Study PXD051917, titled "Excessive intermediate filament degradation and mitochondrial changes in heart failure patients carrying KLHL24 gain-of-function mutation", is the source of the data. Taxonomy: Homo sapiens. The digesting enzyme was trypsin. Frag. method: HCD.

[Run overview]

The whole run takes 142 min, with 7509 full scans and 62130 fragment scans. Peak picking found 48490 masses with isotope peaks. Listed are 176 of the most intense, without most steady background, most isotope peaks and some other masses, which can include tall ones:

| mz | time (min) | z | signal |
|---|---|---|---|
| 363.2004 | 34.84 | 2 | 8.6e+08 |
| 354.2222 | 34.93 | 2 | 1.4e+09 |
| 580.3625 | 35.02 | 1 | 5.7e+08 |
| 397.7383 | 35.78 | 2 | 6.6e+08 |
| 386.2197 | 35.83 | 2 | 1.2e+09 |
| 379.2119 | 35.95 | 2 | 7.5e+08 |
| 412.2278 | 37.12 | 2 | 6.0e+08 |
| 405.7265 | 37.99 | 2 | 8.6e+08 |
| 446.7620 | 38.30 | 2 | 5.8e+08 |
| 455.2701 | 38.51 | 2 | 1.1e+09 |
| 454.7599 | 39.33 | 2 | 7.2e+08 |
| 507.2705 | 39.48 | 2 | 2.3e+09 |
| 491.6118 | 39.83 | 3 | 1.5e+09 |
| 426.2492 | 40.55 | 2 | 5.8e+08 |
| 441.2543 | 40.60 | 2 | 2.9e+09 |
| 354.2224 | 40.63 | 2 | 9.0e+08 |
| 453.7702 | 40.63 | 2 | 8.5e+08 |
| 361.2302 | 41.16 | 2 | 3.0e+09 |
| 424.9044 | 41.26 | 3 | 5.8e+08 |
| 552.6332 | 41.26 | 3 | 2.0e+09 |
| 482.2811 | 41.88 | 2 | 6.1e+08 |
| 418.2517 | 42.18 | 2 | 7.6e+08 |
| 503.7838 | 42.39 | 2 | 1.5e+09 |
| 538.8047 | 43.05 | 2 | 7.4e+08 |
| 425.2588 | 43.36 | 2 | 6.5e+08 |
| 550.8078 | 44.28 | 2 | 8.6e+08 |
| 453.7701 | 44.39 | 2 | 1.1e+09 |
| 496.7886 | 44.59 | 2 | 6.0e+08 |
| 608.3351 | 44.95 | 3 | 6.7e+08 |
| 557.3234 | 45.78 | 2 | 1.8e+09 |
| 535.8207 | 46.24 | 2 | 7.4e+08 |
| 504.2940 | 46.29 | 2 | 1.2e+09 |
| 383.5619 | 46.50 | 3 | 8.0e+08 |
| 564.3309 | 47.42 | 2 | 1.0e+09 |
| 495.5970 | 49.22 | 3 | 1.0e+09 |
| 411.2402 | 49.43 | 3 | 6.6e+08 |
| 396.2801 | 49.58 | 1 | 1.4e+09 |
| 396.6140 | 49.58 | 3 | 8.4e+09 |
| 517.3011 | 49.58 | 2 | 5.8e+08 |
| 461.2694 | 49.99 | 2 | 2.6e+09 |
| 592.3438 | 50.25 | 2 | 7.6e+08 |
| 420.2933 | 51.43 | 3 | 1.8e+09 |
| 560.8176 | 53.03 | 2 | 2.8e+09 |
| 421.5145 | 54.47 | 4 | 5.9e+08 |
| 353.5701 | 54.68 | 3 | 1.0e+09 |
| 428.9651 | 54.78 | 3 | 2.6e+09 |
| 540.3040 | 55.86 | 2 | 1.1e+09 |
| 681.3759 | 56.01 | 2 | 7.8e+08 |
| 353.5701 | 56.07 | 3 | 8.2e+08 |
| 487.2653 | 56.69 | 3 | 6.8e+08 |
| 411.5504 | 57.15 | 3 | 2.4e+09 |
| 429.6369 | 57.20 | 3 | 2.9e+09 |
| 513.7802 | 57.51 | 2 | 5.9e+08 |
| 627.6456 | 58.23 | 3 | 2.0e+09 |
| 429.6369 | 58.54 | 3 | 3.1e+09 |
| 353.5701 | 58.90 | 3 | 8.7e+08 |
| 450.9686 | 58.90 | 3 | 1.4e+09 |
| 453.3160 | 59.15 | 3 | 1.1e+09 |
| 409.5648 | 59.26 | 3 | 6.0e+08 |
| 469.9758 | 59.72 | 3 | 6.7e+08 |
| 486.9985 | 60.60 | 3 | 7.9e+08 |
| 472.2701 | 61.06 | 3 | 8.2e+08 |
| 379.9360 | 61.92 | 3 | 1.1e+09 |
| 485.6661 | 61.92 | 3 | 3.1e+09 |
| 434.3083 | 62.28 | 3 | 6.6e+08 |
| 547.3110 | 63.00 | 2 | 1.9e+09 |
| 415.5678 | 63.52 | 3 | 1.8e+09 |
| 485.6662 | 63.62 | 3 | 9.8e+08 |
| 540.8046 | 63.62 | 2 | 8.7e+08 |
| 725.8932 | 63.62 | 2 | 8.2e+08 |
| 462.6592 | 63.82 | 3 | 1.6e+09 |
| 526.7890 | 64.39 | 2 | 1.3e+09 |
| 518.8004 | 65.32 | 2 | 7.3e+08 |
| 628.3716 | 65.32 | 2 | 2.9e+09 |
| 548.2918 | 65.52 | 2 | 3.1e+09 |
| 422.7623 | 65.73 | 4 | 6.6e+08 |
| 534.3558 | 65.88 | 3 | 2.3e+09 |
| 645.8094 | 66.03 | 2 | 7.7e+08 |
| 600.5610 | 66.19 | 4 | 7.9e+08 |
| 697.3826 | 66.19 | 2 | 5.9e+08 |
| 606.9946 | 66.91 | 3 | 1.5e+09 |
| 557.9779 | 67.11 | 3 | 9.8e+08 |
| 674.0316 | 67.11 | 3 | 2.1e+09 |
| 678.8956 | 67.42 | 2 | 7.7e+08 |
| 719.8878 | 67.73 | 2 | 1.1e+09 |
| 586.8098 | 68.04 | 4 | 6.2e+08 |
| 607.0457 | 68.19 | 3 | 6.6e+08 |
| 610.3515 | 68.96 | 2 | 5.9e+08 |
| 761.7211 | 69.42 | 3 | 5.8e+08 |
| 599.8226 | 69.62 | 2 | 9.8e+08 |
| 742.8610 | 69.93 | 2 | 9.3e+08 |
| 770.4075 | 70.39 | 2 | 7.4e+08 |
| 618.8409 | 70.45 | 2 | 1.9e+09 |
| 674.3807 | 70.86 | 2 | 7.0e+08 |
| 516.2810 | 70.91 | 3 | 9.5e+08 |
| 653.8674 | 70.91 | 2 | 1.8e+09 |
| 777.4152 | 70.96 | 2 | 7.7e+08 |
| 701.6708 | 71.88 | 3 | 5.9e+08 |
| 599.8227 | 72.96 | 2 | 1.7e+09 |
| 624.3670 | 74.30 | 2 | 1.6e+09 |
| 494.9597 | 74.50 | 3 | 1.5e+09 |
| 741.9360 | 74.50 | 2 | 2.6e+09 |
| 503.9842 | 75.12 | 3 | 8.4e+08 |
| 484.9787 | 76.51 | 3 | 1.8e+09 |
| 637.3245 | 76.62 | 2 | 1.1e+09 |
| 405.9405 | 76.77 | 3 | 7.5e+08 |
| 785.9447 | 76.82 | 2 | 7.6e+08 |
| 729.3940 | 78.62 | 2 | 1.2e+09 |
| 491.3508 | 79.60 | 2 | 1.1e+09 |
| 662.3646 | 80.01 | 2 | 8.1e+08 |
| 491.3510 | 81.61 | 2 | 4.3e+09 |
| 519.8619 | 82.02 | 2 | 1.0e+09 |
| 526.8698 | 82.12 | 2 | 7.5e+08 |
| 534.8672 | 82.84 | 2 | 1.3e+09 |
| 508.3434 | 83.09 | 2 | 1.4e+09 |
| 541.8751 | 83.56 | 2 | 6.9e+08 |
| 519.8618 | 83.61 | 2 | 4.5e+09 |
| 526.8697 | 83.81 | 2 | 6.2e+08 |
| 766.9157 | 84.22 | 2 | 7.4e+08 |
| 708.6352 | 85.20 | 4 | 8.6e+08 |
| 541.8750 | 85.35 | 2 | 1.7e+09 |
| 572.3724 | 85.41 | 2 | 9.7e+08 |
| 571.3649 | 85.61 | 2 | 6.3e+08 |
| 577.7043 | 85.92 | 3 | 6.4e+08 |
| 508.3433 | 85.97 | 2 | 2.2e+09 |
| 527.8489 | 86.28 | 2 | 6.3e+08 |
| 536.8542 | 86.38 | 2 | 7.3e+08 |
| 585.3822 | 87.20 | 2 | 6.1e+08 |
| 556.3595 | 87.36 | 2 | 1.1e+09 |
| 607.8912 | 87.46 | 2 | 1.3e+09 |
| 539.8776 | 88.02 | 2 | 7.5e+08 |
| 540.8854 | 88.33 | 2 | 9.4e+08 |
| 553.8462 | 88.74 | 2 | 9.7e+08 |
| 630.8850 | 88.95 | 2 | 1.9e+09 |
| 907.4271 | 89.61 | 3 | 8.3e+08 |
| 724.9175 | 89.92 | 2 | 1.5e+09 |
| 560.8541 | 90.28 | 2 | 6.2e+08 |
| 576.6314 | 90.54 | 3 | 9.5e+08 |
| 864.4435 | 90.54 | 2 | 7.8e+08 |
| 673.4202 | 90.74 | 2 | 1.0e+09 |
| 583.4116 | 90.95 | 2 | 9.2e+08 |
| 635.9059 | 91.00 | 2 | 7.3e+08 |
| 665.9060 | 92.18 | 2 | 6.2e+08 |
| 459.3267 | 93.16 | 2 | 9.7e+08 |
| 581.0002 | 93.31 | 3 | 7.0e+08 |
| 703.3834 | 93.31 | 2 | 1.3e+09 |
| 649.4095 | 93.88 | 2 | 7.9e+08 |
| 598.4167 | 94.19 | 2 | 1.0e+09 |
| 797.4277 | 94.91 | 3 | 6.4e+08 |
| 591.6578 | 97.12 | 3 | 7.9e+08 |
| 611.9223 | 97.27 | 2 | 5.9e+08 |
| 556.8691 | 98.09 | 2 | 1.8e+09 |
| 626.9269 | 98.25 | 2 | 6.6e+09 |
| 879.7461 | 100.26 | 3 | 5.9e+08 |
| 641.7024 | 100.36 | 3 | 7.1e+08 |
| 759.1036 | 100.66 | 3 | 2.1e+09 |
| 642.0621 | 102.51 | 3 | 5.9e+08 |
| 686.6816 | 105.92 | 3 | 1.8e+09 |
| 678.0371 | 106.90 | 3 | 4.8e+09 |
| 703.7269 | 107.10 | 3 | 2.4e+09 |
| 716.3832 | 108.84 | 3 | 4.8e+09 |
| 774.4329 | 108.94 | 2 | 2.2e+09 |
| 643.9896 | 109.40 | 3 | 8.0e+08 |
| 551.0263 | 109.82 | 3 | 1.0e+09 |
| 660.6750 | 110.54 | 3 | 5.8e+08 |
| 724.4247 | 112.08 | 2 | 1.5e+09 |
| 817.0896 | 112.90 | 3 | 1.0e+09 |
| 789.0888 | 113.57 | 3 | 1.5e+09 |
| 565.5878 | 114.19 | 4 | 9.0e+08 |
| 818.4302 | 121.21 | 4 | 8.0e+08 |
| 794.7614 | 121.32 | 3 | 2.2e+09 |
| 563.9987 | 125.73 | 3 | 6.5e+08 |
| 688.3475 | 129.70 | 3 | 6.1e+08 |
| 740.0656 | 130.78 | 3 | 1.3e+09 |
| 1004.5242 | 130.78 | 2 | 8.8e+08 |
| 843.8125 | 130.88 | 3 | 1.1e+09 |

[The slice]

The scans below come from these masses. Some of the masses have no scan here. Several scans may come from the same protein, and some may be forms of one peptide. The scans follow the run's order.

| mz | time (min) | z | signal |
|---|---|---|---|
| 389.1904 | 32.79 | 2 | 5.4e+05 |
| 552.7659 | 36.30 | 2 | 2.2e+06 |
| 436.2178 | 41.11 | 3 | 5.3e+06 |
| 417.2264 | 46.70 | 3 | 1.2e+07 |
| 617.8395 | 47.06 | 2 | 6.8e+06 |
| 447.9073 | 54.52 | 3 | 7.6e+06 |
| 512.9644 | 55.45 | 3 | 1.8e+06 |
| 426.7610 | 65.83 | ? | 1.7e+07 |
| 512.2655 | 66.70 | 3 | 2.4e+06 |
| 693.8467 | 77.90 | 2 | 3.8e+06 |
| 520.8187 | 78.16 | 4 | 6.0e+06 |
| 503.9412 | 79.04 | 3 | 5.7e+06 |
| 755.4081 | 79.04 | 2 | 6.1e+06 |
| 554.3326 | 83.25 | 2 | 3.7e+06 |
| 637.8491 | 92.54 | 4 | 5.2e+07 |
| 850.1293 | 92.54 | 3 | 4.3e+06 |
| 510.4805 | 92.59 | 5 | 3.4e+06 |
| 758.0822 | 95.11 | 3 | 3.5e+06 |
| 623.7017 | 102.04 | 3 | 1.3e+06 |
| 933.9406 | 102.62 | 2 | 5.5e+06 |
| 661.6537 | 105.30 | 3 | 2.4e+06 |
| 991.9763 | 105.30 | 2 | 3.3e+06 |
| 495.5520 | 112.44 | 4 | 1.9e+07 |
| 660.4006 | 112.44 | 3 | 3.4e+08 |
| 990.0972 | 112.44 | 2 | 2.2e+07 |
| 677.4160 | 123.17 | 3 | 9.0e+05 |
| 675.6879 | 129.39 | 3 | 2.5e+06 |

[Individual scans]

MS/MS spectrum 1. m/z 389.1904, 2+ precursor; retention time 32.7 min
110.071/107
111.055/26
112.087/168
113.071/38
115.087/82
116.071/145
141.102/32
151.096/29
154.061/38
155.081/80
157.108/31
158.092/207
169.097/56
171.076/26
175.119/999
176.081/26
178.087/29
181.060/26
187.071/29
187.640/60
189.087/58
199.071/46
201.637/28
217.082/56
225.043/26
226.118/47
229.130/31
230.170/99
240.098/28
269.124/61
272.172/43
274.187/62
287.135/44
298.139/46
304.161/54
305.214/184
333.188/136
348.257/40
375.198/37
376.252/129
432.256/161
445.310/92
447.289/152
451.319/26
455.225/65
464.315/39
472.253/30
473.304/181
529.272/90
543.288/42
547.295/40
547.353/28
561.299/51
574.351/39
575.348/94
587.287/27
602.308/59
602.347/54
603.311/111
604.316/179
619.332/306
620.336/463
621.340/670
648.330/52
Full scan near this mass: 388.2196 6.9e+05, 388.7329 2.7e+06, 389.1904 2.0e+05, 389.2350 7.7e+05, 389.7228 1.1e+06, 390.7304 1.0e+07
Marked peaks: 175.119 -> y1+ +R, 333.188 -> y3+ +SA, 432.256 -> y4+ +V, 561.299 -> y5+ +E, 648.330 -> y6+ +S, 217.082 -> b2+ +[Acetyl]-SS, 157.108 -> y1-H2O+, 158.092 -> y1-NH3+, 229.130 -> y2-NH3+, 543.288 -> y5-H2O+, 199.071 -> b2-H2O+, 189.087 -> a2+, 112.087 -> imm R-NH3
Suggested sequence: [Acetyl]-SSEVSAR
Estimated probability: 85%
Source protein: Zinc finger FYVE domain-containing protein 21 (ZFYVE21, Q9BQ24)

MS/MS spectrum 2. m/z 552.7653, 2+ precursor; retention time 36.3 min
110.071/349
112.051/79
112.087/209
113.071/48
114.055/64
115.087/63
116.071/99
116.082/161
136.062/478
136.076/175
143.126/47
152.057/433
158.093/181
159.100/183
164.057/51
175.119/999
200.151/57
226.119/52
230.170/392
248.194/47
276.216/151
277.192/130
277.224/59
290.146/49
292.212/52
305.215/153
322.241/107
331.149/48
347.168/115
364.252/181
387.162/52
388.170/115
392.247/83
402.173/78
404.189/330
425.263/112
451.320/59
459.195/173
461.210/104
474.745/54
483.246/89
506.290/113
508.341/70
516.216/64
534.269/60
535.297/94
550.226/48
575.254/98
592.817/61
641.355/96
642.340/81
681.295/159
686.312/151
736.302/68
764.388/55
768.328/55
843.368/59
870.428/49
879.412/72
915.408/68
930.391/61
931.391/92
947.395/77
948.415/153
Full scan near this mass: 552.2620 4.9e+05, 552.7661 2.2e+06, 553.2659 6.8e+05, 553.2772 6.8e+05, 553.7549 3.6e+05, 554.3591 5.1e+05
Marked peaks: none made
Suggested sequence: unidentified

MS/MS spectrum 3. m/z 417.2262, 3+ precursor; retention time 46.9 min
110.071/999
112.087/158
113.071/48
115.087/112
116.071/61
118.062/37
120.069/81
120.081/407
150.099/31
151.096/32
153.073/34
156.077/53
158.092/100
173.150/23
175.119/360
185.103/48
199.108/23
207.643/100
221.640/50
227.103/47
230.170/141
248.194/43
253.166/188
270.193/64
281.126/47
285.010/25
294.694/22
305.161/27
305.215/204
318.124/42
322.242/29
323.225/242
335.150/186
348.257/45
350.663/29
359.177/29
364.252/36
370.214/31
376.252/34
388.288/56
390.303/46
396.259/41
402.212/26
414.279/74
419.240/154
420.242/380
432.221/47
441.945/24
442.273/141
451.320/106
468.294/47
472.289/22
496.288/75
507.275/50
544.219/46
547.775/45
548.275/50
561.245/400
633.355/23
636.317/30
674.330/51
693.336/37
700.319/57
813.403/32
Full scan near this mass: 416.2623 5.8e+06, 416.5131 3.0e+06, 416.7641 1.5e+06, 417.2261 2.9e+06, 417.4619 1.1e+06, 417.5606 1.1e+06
Marked peaks: 175.119 -> y1+ +R, 335.150 -> y2+ +C[Carbamidomethyl], 561.245 -> y4+ +PE, 281.126 -> y4++, 359.177 -> y5++ +R, 420.242 -> b1+ +[TMTpro]-D, 158.092 -> y1-NH3+, 318.124 -> y2-NH3+, 544.219 -> y4-NH3+, 700.319 -> y5-NH3+, 350.663 -> y5-NH3++, 813.403 -> y6-NH3+, 496.288 -> internal IRPE, 112.087 -> imm R-NH3, 305.215 -> cleaved tag
Suggested sequence: [TMTpro]-DIRPEC[Carbamidomethyl]R
Estimated probability: 98%
Source protein: Nuclear factor 1 C-type (NFIC, P08651)

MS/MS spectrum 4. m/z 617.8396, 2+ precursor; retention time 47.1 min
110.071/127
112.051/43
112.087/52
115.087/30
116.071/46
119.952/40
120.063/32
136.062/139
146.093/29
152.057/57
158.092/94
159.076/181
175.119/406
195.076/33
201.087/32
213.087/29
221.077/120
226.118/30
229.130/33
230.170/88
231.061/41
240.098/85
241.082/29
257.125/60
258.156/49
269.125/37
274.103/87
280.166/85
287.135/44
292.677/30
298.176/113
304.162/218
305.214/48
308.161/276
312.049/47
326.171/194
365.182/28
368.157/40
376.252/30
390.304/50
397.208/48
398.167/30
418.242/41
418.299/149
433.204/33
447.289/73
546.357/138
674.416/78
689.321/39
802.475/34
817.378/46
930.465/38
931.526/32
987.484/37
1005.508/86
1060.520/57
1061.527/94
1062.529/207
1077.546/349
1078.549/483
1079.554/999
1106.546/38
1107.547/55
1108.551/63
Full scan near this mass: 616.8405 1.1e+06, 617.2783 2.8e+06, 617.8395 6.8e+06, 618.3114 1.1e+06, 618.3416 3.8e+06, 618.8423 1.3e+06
Marked peaks: 175.119 -> y1+ +R, 304.162 -> y2+ +E, 433.204 -> y3+ +E, 689.321 -> y5+ +QQ, 817.378 -> y6+ +Q, 418.299 -> b1+ +[TMTpro]-L, 546.357 -> b2+ +Q, 674.416 -> b3+ +Q, 802.475 -> b4+ +Q, 158.092 -> y1-NH3+, 287.135 -> y2-NH3+, 390.304 -> a1+, 112.087 -> imm R-NH3, 305.214 -> cleaved tag
Suggested sequence: [TMTpro]-LQQQEER
Estimated probability: 99%
Source protein: A-kinase anchor protein 17A (AKAP17A, Q02040)

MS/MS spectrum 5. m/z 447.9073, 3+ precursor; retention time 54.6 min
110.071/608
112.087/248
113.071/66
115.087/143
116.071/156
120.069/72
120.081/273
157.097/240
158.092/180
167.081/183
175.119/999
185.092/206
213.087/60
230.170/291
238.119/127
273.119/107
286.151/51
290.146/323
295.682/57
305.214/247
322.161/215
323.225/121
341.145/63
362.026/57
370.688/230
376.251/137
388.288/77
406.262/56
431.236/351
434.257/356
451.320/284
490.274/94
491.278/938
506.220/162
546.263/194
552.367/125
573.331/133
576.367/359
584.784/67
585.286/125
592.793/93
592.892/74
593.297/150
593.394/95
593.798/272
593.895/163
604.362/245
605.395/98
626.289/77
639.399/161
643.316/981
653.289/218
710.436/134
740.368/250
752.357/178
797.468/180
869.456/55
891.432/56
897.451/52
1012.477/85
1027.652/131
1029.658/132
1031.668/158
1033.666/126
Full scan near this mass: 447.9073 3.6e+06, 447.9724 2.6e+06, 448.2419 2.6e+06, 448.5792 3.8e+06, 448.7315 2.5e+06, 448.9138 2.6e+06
Marked peaks: 175.119 -> y1+ +R, 290.146 -> y2+ +D, 506.220 -> y4+ +SE, 653.289 -> y5+ +F, 752.357 -> y6+ +V, 434.257 -> b1+ +[TMTpro]-E, 295.682 -> b2++ +R, 158.092 -> y1-NH3+, 273.119 -> y2-NH3+, 891.432 -> y7-NH3+, 573.331 -> b2-NH3+, 406.262 -> a1+, 490.274 -> internal RVFS, 112.087 -> imm R-NH3, 120.081 -> imm F, 305.214 -> cleaved tag
Suggested sequence: [TMTpro]-ERVFSEDR
Estimated probability: 99%
Source protein: RAC-gamma serine/threonine-protein kinase (AKT3, Q9Y243) (or a close relative)
Probable co-eluting peptide: [TMTpro]-EGIPPDQQR/3 at m/z 448.58, with 431.236 -> y3+, 491.278 -> b2+, 546.263 -> y4+, 604.362 -> b3+, 643.316 -> y5+, 740.368 -> y6+

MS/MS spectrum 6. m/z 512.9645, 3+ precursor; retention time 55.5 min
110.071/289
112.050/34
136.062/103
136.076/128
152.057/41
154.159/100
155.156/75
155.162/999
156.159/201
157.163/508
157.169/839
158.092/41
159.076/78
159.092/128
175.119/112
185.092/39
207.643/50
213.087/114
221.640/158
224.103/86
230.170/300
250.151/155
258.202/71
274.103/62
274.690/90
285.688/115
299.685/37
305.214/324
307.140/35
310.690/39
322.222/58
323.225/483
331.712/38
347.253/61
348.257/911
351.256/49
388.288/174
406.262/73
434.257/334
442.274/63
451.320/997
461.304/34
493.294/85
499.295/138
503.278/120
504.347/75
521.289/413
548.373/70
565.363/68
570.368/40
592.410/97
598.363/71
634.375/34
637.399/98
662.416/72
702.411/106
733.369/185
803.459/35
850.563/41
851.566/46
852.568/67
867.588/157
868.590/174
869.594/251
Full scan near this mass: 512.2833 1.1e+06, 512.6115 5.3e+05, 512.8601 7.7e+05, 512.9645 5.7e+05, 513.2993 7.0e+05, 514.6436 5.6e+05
Marked peaks: 451.320 -> y1+ +K[TMTpro], 565.363 -> y2+ +N, 662.416 -> y3+ +P, 331.712 -> y3++, 442.274 -> b1+ +[TMTpro]-H, 221.640 -> b1++, 499.295 -> b2+ +G, 250.151 -> b2++, 598.363 -> b3+ +V, 299.685 -> b3++, 570.368 -> a3+, 110.071 -> imm H, 136.076 -> imm Y, 305.214 -> cleaved tag
Suggested sequence: [TMTpro]-HGVYNPNK[TMTpro]
Estimated probability: 98%
Source protein: Malate dehydrogenase, mitochondrial (MDH2, P40926)

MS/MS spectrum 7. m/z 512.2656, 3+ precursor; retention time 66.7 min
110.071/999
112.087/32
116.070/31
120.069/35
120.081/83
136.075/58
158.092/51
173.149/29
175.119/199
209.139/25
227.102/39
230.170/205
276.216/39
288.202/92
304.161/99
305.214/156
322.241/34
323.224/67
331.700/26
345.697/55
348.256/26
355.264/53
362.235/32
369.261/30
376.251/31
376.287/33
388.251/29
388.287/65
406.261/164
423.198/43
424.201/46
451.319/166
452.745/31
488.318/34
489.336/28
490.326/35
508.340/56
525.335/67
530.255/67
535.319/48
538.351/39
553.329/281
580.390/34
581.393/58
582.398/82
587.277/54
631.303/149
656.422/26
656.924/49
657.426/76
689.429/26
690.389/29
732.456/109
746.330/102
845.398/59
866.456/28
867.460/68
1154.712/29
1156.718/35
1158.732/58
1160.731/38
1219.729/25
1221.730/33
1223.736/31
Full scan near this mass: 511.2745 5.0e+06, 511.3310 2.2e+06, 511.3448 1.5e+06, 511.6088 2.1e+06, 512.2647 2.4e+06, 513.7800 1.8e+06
Marked peaks: 175.119 -> y1+ +R, 304.161 -> y2+ +E, 530.255 -> y4+ +PE, 631.303 -> y5+ +T, 746.330 -> y6+ +D, 845.398 -> y7+ +V, 406.261 -> b1+ +[TMTpro]-T, 553.329 -> b2+ +F, 690.389 -> b3+ +H, 345.697 -> b3++, 452.745 -> b5++ +VD, 158.092 -> y1-NH3+, 535.319 -> b2-H2O+, 525.335 -> a2+, 227.102 -> internal PE, 110.071 -> imm H, 112.087 -> imm R-NH3, 120.081 -> imm F, 305.214 -> cleaved tag
Suggested sequence: [TMTpro]-TFHVDTPEER
Estimated probability: 99%
Source protein: RAC-gamma serine/threonine-protein kinase (AKT3, Q9Y243)

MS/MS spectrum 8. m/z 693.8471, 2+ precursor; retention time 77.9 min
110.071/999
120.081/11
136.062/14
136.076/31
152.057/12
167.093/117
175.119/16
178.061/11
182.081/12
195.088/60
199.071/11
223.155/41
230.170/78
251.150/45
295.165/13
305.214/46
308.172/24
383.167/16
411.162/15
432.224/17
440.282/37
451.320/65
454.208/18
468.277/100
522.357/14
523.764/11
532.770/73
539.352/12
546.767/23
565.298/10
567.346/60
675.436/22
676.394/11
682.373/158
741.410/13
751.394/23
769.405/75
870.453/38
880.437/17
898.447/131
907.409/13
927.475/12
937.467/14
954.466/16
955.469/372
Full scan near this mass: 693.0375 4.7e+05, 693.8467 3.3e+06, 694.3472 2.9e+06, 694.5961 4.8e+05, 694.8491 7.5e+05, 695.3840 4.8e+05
Marked peaks: 182.081 -> y1+ +Y, 295.165 -> y2+ +L, 432.224 -> y3+ +H, 468.277 -> b1+ +[TMTpro]-Y, 567.346 -> b2+ +V, 682.373 -> b3+ +D, 769.405 -> b4+ +S, 898.447 -> b5+ +E, 955.469 -> b6+ +G, 546.767 -> b7++ +H, 751.394 -> b4-H2O+, 880.437 -> b5-H2O+, 440.282 -> a1+, 539.352 -> a2+, 741.410 -> a4+, 870.453 -> a5+, 927.475 -> a6+, 167.093 -> internal GH-CO, 195.088 -> internal GH, 223.155 -> internal HL-CO, 251.150 -> internal HL, 308.172 -> internal GHL, 411.162 -> internal SEGH, 110.071 -> imm H, 136.076 -> imm Y, 305.214 -> cleaved tag
Suggested sequence: [TMTpro]-YVDSEGHLY
Estimated probability: 99%
Source protein: Caveolin-1 (CAV1, Q03135)

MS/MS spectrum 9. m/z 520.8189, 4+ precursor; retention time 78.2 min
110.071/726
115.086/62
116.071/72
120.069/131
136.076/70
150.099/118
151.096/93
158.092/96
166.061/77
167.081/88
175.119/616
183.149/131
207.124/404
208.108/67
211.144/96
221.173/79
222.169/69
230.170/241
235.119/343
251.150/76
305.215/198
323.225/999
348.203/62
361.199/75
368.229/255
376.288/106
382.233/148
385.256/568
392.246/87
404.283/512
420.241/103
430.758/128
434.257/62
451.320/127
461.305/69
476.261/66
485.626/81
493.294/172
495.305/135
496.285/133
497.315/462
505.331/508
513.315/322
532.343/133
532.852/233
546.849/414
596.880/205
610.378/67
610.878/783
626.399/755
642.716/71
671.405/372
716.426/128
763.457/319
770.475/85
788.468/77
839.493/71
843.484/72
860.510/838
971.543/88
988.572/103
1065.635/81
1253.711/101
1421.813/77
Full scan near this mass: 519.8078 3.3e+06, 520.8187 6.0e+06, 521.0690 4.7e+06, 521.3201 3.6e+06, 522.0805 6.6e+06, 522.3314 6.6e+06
Marked peaks: 175.119 -> y1+ +R, 763.457 -> y6+, 382.233 -> y6++, 860.510 -> y7+ +P, 430.758 -> y7++, 788.468 -> b4+, 610.878 -> b5++ +K[TMTpro], 716.426 -> b7++ +PN, 158.092 -> y1-NH3+, 843.484 -> y7-NH3+
Suggested sequence: [TMTpro]-TERPK[TMTpro]PNTFIIR
Estimated probability: 90%
Source protein: RAC-gamma serine/threonine-protein kinase (AKT3, Q9Y243)

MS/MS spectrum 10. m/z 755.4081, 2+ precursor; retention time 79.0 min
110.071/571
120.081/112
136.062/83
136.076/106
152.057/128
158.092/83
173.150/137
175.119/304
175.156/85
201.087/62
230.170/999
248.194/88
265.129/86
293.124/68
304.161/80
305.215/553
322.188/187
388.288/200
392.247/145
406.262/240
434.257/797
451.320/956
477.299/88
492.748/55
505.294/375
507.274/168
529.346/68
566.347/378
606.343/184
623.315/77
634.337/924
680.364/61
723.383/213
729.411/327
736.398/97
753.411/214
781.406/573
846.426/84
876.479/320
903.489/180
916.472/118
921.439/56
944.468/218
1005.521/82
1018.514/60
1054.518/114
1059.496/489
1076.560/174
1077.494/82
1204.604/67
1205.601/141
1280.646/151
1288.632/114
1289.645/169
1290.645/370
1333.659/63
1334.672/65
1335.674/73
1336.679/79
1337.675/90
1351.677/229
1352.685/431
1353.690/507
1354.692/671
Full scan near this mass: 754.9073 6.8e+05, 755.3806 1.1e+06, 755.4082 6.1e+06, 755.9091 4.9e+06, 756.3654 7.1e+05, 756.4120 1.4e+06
Marked peaks: 451.320 -> y1+ +K[TMTpro], 566.347 -> y2+ +D, 729.411 -> y3+ +Y, 876.479 -> y4+ +F, 1005.521 -> y5+ +E, 1076.560 -> y6+ +A, 434.257 -> b1+ +[TMTpro]-E, 505.294 -> b2+ +A, 634.337 -> b3+ +E, 781.406 -> b4+ +F, 944.468 -> b5+ +Y, 1059.496 -> b6+ +D, 406.262 -> a1+, 477.299 -> a2+, 606.343 -> a3+, 753.411 -> a4+, 916.472 -> a5+, 201.087 -> internal AE, 120.081 -> imm F, 136.076 -> imm Y, 305.215 -> cleaved tag
Suggested sequence: [TMTpro]-EAEFYDK[TMTpro]
Estimated probability: 99%
Source protein: Zinc finger FYVE domain-containing protein 21 (ZFYVE21, Q9BQ24)

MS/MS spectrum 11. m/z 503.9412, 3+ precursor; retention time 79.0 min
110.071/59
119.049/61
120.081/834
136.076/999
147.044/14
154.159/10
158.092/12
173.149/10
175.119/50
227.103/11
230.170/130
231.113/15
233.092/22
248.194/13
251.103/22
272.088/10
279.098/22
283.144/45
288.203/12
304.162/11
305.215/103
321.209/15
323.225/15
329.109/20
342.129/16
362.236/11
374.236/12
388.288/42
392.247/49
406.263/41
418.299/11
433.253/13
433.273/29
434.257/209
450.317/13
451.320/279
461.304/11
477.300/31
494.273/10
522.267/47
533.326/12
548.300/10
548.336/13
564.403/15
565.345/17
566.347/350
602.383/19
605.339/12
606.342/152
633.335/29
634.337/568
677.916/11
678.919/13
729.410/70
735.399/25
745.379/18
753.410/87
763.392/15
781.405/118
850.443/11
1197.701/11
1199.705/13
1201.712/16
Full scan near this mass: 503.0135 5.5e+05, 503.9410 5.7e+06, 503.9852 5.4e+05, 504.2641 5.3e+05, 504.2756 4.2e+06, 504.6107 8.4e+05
The same neutral mass as scan 10, in a different charge state and at about the same time. The peaks in common include scan 10's b1+, b3+, b4+, y1+, y2+ and y3+.
Marked peaks: 451.320 -> y1+ +K[TMTpro], 566.347 -> y2+ +D, 729.410 -> y3+ +Y, 434.257 -> b1+ +[TMTpro]-E, 634.337 -> b3+ +AE, 781.405 -> b4+ +F, 548.336 -> y2-H2O+, 763.392 -> b4-H2O+, 406.263 -> a1+, 477.300 -> a2+, 606.342 -> a3+, 753.410 -> a4+, 251.103 -> internal YD-CO, 279.098 -> internal YD, 120.081 -> imm F, 136.076 -> imm Y, 305.215 -> cleaved tag
Suggested sequence: [TMTpro]-EAEFYDK[TMTpro]
Estimated probability: 95%
Source protein: Zinc finger FYVE domain-containing protein 21 (ZFYVE21, Q9BQ24)

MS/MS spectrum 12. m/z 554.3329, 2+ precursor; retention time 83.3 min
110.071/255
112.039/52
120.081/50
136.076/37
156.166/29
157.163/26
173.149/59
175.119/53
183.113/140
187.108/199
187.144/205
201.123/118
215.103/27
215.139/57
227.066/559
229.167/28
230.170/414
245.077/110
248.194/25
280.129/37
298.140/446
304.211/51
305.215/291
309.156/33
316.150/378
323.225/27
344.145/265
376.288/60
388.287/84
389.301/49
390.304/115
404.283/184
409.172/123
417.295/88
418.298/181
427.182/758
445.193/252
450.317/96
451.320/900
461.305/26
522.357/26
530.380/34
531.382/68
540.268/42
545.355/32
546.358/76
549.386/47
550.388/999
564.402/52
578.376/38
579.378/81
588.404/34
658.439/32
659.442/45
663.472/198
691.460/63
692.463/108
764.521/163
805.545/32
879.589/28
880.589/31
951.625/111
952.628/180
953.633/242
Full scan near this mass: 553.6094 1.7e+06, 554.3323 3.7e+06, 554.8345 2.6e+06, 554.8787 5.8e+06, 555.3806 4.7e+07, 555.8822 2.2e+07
Marked peaks: 451.320 -> y1+ +K[TMTpro], 550.388 -> y2+ +V, 663.472 -> y3+ +I, 764.521 -> y4+ +T, 245.077 -> b2+ +[Acetyl]-SD, 344.145 -> b3+ +V, 445.193 -> b4+ +T, 227.066 -> b2-H2O+, 427.182 -> b4-H2O+, 540.268 -> b5-H2O+, 316.150 -> a3+, 183.113 -> internal VT-H2O, 187.108 -> internal DV-CO, 187.144 -> internal TI-CO, 201.123 -> internal VT, 215.103 -> internal DV, 215.139 -> internal TI, 305.215 -> cleaved tag
Suggested sequence: [Acetyl]-SDVTIVK[TMTpro]
Estimated probability: 99%
Source protein: RAC-gamma serine/threonine-protein kinase (AKT3, Q9Y243)

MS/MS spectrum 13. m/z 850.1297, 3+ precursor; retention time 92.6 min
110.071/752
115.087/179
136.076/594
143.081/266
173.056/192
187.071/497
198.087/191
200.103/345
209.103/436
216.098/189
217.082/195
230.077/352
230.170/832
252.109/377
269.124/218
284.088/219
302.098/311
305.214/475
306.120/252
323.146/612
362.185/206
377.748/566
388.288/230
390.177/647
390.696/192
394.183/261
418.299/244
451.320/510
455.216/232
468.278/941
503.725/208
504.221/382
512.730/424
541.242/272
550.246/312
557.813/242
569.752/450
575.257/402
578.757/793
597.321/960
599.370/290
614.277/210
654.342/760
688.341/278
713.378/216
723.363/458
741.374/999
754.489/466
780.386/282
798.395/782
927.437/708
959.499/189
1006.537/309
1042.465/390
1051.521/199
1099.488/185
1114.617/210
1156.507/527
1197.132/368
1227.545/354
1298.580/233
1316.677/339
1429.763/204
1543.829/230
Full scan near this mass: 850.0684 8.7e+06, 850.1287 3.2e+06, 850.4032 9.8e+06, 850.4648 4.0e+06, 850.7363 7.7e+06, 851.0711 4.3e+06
Marked peaks: 451.320 -> y1+ +K[TMTpro], 754.489 -> y3+ +FR, 377.748 -> y3++, 1114.617 -> y7+, 557.813 -> y7++, 1316.677 -> y9+ +SD, 1429.763 -> y10+ +I, 217.082 -> b2+ +TD, 1006.537 -> b6+, 305.214 -> cleaved tag
Suggested sequence: TDLEK[TMTpro]DIISDTSGDFRK[TMTpro]
Estimated probability: 90%
Source protein: Annexin A2 (ANXA2, P07355) (or a close relative)

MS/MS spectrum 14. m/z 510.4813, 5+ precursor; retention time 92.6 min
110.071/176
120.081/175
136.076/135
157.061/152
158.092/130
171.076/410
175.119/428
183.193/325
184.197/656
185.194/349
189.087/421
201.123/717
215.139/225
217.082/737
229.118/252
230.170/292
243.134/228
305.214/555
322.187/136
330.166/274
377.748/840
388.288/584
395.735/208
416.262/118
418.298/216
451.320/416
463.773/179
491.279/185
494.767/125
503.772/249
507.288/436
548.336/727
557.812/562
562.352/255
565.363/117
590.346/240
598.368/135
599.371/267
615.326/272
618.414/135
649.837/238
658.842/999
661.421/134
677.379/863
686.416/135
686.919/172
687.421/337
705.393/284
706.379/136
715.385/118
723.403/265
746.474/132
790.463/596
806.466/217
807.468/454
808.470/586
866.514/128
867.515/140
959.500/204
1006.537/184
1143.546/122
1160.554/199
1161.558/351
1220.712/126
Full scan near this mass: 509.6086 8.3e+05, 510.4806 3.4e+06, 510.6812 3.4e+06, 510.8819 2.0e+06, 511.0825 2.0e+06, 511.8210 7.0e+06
Same neutral mass as scan 13, at another charge and at about the same time. Recurring here: that scan's b2+, b6+, y1+, y3++ and y7++.
Marked peaks: 451.320 -> y1+ +K[TMTpro], 377.748 -> y3++ +FR, 463.773 -> y5++ +GD, 507.288 -> y6++ +S, 557.812 -> y7++ +T, 615.326 -> y8++ +D, 658.842 -> y9++ +S, 715.385 -> y10++ +I, 217.082 -> b2+ +TD, 330.166 -> b3+ +L, 1006.537 -> b6+ +EK[TMTpro]D, 503.772 -> b6++, 649.837 -> y9-H2O++, 706.379 -> y10-H2O++, 494.767 -> b6-H2O++, 189.087 -> a2+, 661.421 -> internal K[TMTpro]DI, 677.379 -> internal EK[TMTpro]D, 790.463 -> internal DLEK[TMTpro], 120.081 -> imm F, 305.214 -> cleaved tag
Suggested sequence: TDLEK[TMTpro]DIISDTSGDFRK[TMTpro]
Estimated probability: 99%
Source protein: Annexin A2 (ANXA2, P07355) (or a close relative)

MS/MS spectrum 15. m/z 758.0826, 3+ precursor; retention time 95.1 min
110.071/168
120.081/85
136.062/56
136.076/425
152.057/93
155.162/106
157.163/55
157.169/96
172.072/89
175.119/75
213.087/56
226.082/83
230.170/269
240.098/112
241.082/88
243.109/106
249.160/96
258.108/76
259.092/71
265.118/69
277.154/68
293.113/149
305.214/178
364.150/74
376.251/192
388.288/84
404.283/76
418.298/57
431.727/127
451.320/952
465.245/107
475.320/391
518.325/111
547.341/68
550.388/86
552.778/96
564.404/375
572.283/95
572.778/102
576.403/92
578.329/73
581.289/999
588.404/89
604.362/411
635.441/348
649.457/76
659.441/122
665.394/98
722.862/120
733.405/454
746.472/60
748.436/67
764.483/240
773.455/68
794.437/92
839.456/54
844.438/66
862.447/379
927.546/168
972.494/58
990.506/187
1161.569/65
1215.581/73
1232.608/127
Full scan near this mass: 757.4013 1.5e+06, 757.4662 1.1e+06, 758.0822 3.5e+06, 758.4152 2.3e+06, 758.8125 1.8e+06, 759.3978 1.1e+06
Marked peaks: 451.320 -> y1+ +K[TMTpro], 564.404 -> y2+ +I, 635.441 -> y3+ +A, 764.483 -> y4+ +E, 927.546 -> y5+ +Y, 376.251 -> b1+ +[TMTpro]-A, 475.320 -> b2+ +V, 604.362 -> b3+ +E, 733.405 -> b4+ +E, 862.447 -> b5+ +E, 990.506 -> b6+ +Q, 1161.569 -> b8+ +NG, 1232.608 -> b9+ +A, 746.472 -> y4-H2O+, 844.438 -> b5-H2O+, 972.494 -> b6-H2O+, 1215.581 -> b9-NH3+, 172.072 -> internal NG, 240.098 -> internal EQ-H2O, 241.082 -> internal EE-H2O, 243.109 -> internal QN, 249.160 -> internal LY-CO, 258.108 -> internal EQ, 259.092 -> internal EE, 265.118 -> internal YE-CO, 277.154 -> internal LY, 293.113 -> internal YE, 364.150 -> internal YEA, 136.076 -> imm Y, 305.214 -> cleaved tag
Suggested sequence: [TMTpro]-AVEEEQNGALYEAIK[TMTpro]
Estimated probability: 99%
Source protein: F-box only protein 9 (FBXO9, Q9UK97)

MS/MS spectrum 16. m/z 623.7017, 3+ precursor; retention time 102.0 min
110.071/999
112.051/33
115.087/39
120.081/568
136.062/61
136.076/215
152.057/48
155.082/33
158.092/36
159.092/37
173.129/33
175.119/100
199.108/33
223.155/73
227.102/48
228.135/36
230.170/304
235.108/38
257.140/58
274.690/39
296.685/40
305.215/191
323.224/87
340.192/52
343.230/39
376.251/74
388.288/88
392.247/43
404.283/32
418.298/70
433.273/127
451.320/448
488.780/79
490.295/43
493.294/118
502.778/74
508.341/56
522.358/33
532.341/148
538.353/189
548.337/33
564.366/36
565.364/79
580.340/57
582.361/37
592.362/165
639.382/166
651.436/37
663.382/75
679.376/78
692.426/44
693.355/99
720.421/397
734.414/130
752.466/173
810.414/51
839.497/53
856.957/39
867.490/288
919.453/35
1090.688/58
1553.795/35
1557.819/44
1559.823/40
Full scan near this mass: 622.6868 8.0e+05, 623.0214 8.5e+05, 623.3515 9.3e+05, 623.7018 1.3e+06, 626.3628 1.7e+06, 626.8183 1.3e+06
Marked peaks: 451.320 -> y1+ +K[TMTpro], 582.361 -> y2+ +M, 639.382 -> y3+ +G, 752.466 -> y4+ +L, 392.247 -> b1+ +[TMTpro]-S, 493.294 -> b2+ +T, 592.362 -> b3+ +V, 720.421 -> b4+ +Q, 867.490 -> b5+ +F, 502.778 -> b6++ +H, 564.366 -> a3+, 692.426 -> a4+, 839.497 -> a5+, 228.135 -> internal VQ, 110.071 -> imm H, 120.081 -> imm F, 305.215 -> cleaved tag
Suggested sequence: [TMTpro]-STVQFHILGMK[TMTpro]
Estimated probability: 99%
Source protein: RING finger and CHY zinc finger domain-containing protein 1 (RCHY1, Q96PM5)

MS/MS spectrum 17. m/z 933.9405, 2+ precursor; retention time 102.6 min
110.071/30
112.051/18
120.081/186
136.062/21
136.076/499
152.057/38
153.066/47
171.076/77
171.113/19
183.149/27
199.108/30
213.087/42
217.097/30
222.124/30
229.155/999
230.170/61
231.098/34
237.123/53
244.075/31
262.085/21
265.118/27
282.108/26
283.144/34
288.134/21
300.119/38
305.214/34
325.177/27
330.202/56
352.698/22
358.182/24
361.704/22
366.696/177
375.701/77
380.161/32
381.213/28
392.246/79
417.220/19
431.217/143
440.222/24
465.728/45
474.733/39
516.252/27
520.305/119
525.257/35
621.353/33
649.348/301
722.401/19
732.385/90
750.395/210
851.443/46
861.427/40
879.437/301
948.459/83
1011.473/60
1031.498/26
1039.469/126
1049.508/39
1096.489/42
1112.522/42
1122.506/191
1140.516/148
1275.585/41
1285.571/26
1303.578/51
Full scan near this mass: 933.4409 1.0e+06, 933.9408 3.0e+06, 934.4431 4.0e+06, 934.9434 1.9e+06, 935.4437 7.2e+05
Marked peaks: 229.155 -> y2+ +PL, 330.202 -> y3+ +T, 392.246 -> b1+ +[TMTpro]-S, 520.305 -> b2+ +Q, 649.348 -> b3+ +E, 750.395 -> b4+ +T, 879.437 -> b5+ +E, 1039.469 -> b6+ +C[Carbamidomethyl], 1140.516 -> b7+ +T, 1303.578 -> b8+ +Y, 732.385 -> b4-H2O+, 861.427 -> b5-H2O+, 1122.506 -> b7-H2O+, 1285.571 -> b8-H2O+, 621.353 -> a3+, 722.401 -> a4+, 851.443 -> a5+, 1011.473 -> a6+, 1112.522 -> a7+, 1275.585 -> a8+, 171.113 -> internal TP-CO, 199.108 -> internal TP, 213.087 -> internal ET-H2O, 231.098 -> internal ET, 237.123 -> internal TY-CO, 244.075 -> internal C[Carbamidomethyl]T-H2O, 262.085 -> internal C[Carbamidomethyl]T, 265.118 -> internal TY, 120.081 -> imm F, 136.076 -> imm Y, 305.214 -> cleaved tag
Suggested sequence: [TMTpro]-SQETEC[Carbamidomethyl]TYFSTPL
Estimated probability: 99%
Source protein: Malate dehydrogenase, mitochondrial (MDH2, P40926)

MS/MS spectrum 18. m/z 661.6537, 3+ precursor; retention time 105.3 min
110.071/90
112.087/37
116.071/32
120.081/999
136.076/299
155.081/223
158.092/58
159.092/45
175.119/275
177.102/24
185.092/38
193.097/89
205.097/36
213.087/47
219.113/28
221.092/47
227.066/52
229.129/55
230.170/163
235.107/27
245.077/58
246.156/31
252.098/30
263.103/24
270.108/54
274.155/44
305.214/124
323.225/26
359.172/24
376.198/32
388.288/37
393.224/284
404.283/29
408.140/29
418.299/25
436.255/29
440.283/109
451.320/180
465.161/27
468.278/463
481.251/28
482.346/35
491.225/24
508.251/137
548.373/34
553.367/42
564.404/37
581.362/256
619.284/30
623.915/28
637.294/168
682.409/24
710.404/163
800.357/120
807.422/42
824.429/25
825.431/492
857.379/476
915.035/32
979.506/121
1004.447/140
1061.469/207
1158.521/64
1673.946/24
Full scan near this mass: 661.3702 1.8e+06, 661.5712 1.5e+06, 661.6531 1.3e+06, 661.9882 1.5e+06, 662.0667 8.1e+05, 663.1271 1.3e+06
Marked peaks: 175.119 -> y1+ +R, 246.156 -> y2+ +A, 393.224 -> y3+ +F, 508.251 -> y4+ +D, 637.294 -> y5+ +E, 800.357 -> y6+ +Y, 857.379 -> y7+ +G, 1004.447 -> y8+ +F, 1061.469 -> y9+ +G, 1158.521 -> y10+ +P, 468.278 -> b1+ +[TMTpro]-Y, 581.362 -> b2+ +I, 710.404 -> b3+ +E, 825.431 -> b4+ +D, 979.506 -> b6+ +PG, 158.092 -> y1-NH3+, 229.129 -> y2-NH3+, 376.198 -> y3-NH3+, 491.225 -> y4-NH3+, 619.284 -> y5-H2O+, 807.422 -> b4-H2O+, 440.283 -> a1+, 553.367 -> a2+, 682.409 -> a3+, 155.081 -> internal PG, 177.102 -> internal GF-CO, 185.092 -> internal DP-CO, 193.097 -> internal GY-CO, 205.097 -> internal GF, 213.087 -> internal DP, 219.113 -> internal FA, 221.092 -> internal GY, 227.066 -> internal ED-H2O, 235.107 -> internal DF-CO, 245.077 -> internal ED, 263.103 -> internal DF, 270.108 -> internal DPG, 359.172 -> internal PGFG, 408.140 -> internal YED, 465.161 -> internal GYED, 112.087 -> imm R-NH3, 120.081 -> imm F, 136.076 -> imm Y, 305.214 -> cleaved tag
Suggested sequence: [TMTpro]-YIEDPGFGYEDFAR
Estimated probability: 99%
Source protein: Sestrin-3 (SESN3, P58005)

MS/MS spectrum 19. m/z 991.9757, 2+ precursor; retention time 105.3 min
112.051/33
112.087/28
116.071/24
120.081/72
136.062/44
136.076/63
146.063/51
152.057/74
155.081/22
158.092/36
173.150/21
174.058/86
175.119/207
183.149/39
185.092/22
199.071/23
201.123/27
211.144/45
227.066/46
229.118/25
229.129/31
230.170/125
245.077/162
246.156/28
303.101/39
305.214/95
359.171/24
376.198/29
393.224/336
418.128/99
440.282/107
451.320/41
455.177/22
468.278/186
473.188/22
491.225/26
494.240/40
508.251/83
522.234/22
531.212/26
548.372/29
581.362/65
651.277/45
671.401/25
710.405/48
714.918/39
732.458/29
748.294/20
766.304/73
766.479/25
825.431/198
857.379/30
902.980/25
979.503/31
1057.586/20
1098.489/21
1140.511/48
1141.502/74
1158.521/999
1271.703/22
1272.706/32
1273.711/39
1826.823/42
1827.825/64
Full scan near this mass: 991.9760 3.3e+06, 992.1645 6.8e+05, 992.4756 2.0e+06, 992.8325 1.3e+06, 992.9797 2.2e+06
The same neutral mass as scan 18, at another charge and at about the same time. The peaks in common include scan 18's b4+, b6+, y1+, y2+, y3+, y4+, y7+ and y10+.
Marked peaks: 175.119 -> y1+ +R, 246.156 -> y2+ +A, 393.224 -> y3+ +F, 508.251 -> y4+ +D, 857.379 -> y7+ +GYE, 1158.521 -> y10+ +PGF, 468.278 -> b1+ +[TMTpro]-Y, 581.362 -> b2+ +I, 710.405 -> b3+ +E, 825.431 -> b4+ +D, 979.503 -> b6+ +PG, 158.092 -> y1-NH3+, 229.129 -> y2-NH3+, 376.198 -> y3-NH3+, 491.225 -> y4-NH3+, 522.234 -> y9-H2O++, 1140.511 -> y10-H2O+, 1141.502 -> y10-NH3+, 440.282 -> a1+, 155.081 -> internal PG, 227.066 -> internal ED-H2O, 245.077 -> internal ED, 359.171 -> internal PGFG, 651.277 -> internal PGFGYE, 112.087 -> imm R-NH3, 120.081 -> imm F, 136.076 -> imm Y, 305.214 -> cleaved tag
Suggested sequence: [TMTpro]-YIEDPGFGYEDFAR
Estimated probability: 99%
Source protein: Sestrin-3 (SESN3, P58005)

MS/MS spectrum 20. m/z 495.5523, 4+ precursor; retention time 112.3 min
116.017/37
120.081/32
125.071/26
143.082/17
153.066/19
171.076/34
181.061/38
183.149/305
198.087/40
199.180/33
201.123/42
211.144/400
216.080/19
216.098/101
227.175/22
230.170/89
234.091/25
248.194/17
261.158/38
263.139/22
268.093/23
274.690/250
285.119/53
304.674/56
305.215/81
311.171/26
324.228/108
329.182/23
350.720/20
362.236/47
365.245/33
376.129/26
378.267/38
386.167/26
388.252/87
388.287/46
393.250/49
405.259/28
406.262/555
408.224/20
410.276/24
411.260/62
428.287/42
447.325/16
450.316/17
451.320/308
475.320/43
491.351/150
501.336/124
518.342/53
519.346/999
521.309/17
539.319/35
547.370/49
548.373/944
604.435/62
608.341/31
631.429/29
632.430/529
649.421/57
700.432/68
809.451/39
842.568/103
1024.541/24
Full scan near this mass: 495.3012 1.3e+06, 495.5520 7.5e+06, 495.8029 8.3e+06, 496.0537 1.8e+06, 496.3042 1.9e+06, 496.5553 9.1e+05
Marked peaks: 451.320 -> y1+ +K[TMTpro], 548.373 -> y2+ +P, 274.690 -> y2++, 649.421 -> y3+ +T, 809.451 -> y4+ +C[Carbamidomethyl], 1024.541 -> y6+ +SQ, 406.262 -> b1+ +[TMTpro]-T, 519.346 -> b2+ +I, 632.430 -> b3+ +I, 842.568 -> b5+ +PL, 501.336 -> b2-H2O+, 378.267 -> a1+, 491.351 -> a2+, 604.435 -> a3+, 183.149 -> internal IP-CO, 198.087 -> internal SQ-H2O, 199.180 -> internal II-CO, 201.123 -> internal IS, 211.144 -> internal IP, 216.098 -> internal SQ, 227.175 -> internal II, 311.171 -> internal ISQ-H2O, 324.228 -> internal IIP, 329.182 -> internal ISQ, 376.129 -> internal SQC[Carbamidomethyl], 411.260 -> internal PLIS, 539.319 -> internal PLISQ, 305.215 -> cleaved tag
Suggested sequence: [TMTpro]-TIIPLISQC[Carbamidomethyl]TPK[TMTpro]
Estimated probability: 99%
Source protein: Malate dehydrogenase, mitochondrial (MDH2, P40926)

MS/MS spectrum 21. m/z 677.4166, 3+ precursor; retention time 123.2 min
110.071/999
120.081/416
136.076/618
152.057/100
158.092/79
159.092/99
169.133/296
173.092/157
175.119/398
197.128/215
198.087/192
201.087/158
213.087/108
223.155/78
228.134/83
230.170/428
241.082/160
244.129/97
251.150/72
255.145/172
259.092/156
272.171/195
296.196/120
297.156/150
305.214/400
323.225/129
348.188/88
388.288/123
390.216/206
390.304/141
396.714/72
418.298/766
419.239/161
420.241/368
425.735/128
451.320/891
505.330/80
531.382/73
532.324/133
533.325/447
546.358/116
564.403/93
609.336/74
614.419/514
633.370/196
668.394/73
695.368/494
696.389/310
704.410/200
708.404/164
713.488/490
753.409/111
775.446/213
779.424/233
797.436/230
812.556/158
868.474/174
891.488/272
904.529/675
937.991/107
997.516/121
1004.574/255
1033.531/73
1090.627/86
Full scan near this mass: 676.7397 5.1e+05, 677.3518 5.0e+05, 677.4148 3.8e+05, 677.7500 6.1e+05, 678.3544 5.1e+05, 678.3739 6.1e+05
Marked peaks: 175.119 -> y1+ +R, 609.336 -> y5+, 708.404 -> y6+ +V, 904.529 -> y8+ +PV, 1090.627 -> y10+ +SV, 418.298 -> b1+ +[TMTpro]-I, 614.419 -> b3+ +PV, 713.488 -> b4+ +V, 812.556 -> b5+ +V, 158.092 -> y1-NH3+, 390.304 -> a1+, 296.196 -> internal PVV, 136.076 -> imm Y, 305.214 -> cleaved tag
Suggested sequence: [TMTpro]-IPVVVQSVPVVYTAVR
Estimated probability: 99%
Source protein: Krueppel-like factor 12 (KLF12, Q9Y4X4)

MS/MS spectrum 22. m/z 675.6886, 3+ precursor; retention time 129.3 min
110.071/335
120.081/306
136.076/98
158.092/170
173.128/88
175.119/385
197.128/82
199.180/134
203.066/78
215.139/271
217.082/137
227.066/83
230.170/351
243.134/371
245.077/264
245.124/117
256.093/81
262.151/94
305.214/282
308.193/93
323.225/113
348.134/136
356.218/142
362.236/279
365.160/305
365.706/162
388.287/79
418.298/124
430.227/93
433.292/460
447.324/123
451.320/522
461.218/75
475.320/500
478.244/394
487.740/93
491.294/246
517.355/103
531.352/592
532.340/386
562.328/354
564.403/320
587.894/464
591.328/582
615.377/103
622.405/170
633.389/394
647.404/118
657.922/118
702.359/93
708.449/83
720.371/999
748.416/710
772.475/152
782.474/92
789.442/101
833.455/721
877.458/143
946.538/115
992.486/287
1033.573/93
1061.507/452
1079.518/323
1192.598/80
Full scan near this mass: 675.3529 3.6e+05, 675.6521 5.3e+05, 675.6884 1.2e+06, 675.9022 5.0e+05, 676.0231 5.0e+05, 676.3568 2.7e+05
Marked peaks: 175.119 -> y1+ +R, 262.151 -> y2+ +S, 365.160 -> y3+ +C, 478.244 -> y4+ +I, 591.328 -> y5+ +I, 720.371 -> y6+ +E, 833.455 -> y7+ +I, 946.538 -> y8+ +L, 1033.573 -> y9+ +S, 362.236 -> b1+ +[TMTpro]-G, 475.320 -> b2+ +L, 532.340 -> b3+ +G, 633.389 -> b4+ +T, 748.416 -> b5+ +D, 877.458 -> b6+ +E, 992.486 -> b7+ +D, 1079.518 -> b8+ +S, 1192.598 -> b9+ +L, 158.092 -> y1-NH3+, 245.124 -> y2-NH3+, 348.134 -> y3-NH3+, 461.218 -> y4-NH3+, 702.359 -> y6-H2O+, 615.377 -> b4-H2O+, 1061.507 -> b8-H2O+, 447.324 -> a2+, 203.066 -> internal DS, 215.139 -> internal IE-CO, 217.082 -> internal TD, 227.066 -> internal DE-H2O, 243.134 -> internal IE, 245.077 -> internal DE, 356.218 -> internal LIE, 305.214 -> cleaved tag
Suggested sequence: [TMTpro]-GLGTDEDSLIEIICSR
Estimated probability: 99%
Source protein: Annexin A2 (ANXA2, P07355) (or a close relative)

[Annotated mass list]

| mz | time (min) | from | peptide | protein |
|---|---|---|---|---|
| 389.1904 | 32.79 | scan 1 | [Acetyl]-SSEVSAR | ZFYVE21 |
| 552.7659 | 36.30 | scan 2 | unknown | - |
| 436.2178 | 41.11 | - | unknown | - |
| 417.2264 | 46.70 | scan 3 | [TMTpro]-DIRPEC[Carbamidomethyl]R | NFIC |
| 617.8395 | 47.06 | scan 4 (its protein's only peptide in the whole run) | [TMTpro]-LQQQEER | AKAP17A (rests on one peptide) |
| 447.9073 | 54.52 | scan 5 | [TMTpro]-ERVFSEDR | AKT3 (or a close relative) |
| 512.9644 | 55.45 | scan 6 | [TMTpro]-HGVYNPNK[TMTpro] | MDH2 |
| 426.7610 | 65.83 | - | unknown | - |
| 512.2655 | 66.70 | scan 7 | [TMTpro]-TFHVDTPEER | AKT3 |
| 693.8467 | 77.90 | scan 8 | [TMTpro]-YVDSEGHLY | CAV1 |
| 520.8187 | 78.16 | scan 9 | [TMTpro]-TERPK[TMTpro]PNTFIIR | AKT3 |
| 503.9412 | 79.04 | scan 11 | [TMTpro]-EAEFYDK[TMTpro] | ZFYVE21 |
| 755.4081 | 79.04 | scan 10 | [TMTpro]-EAEFYDK[TMTpro] | ZFYVE21 |
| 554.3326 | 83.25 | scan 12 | [Acetyl]-SDVTIVK[TMTpro] | AKT3 |
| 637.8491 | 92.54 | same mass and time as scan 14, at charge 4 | TDLEK[TMTpro]DIISDTSGDFRK[TMTpro] | ANXA2 (or a close relative) |
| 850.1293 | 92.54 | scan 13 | TDLEK[TMTpro]DIISDTSGDFRK[TMTpro] | ANXA2 (or a close relative) |
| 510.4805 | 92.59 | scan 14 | TDLEK[TMTpro]DIISDTSGDFRK[TMTpro] | ANXA2 (or a close relative) |
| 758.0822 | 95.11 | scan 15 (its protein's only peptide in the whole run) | [TMTpro]-AVEEEQNGALYEAIK[TMTpro] | FBXO9 (rests on one peptide) |
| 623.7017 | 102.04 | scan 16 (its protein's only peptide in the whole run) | [TMTpro]-STVQFHILGMK[TMTpro] | RCHY1 (rests on one peptide) |
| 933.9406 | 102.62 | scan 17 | [TMTpro]-SQETEC[Carbamidomethyl]TYFSTPL | MDH2 |
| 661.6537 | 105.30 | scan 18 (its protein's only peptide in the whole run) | [TMTpro]-YIEDPGFGYEDFAR | SESN3 (rests on one peptide) |
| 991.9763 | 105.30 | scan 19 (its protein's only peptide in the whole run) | [TMTpro]-YIEDPGFGYEDFAR | SESN3 (rests on one peptide) |
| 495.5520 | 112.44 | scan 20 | [TMTpro]-TIIPLISQC[Carbamidomethyl]TPK[TMTpro] | MDH2 |
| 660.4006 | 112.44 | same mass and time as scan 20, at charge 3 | [TMTpro]-TIIPLISQC[Carbamidomethyl]TPK[TMTpro] | MDH2 |
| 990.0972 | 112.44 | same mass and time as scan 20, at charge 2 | [TMTpro]-TIIPLISQC[Carbamidomethyl]TPK[TMTpro] | MDH2 |
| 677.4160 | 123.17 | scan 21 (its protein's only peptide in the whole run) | [TMTpro]-IPVVVQSVPVVYTAVR | KLF12 (rests on one peptide) |
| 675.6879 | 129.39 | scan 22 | [TMTpro]-GLGTDEDSLIEIICSR | ANXA2 (or a close relative) |

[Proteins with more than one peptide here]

- Scans 1, 10 and 11: 2 peptides of Zinc finger FYVE domain-containing protein 21 (ZFYVE21, Q9BQ24). These scans cover residues 2-8 and 106-112 of its 234 residues.
- Scans 5, 7, 9 and 12: 4 peptides of RAC-gamma serine/threonine-protein kinase (AKT3, Q9Y243). These scans cover residues 2-8, 64-75, 86-95 and 240-247 of its 479 residues. 1 of the peptides could also come from a close relative.
- Scans 6, 17 and 20: 3 peptides of Malate dehydrogenase, mitochondrial (MDH2, P40926). These scans cover residues 158-165, 204-215 and 280-292 of its 338 residues.
- Scans 13, 14 and 22: 2 peptides of Annexin A2 (ANXA2, P07355). These scans cover residues 120-135 and 153-169 of its 339 residues. Each could also come from a close relative.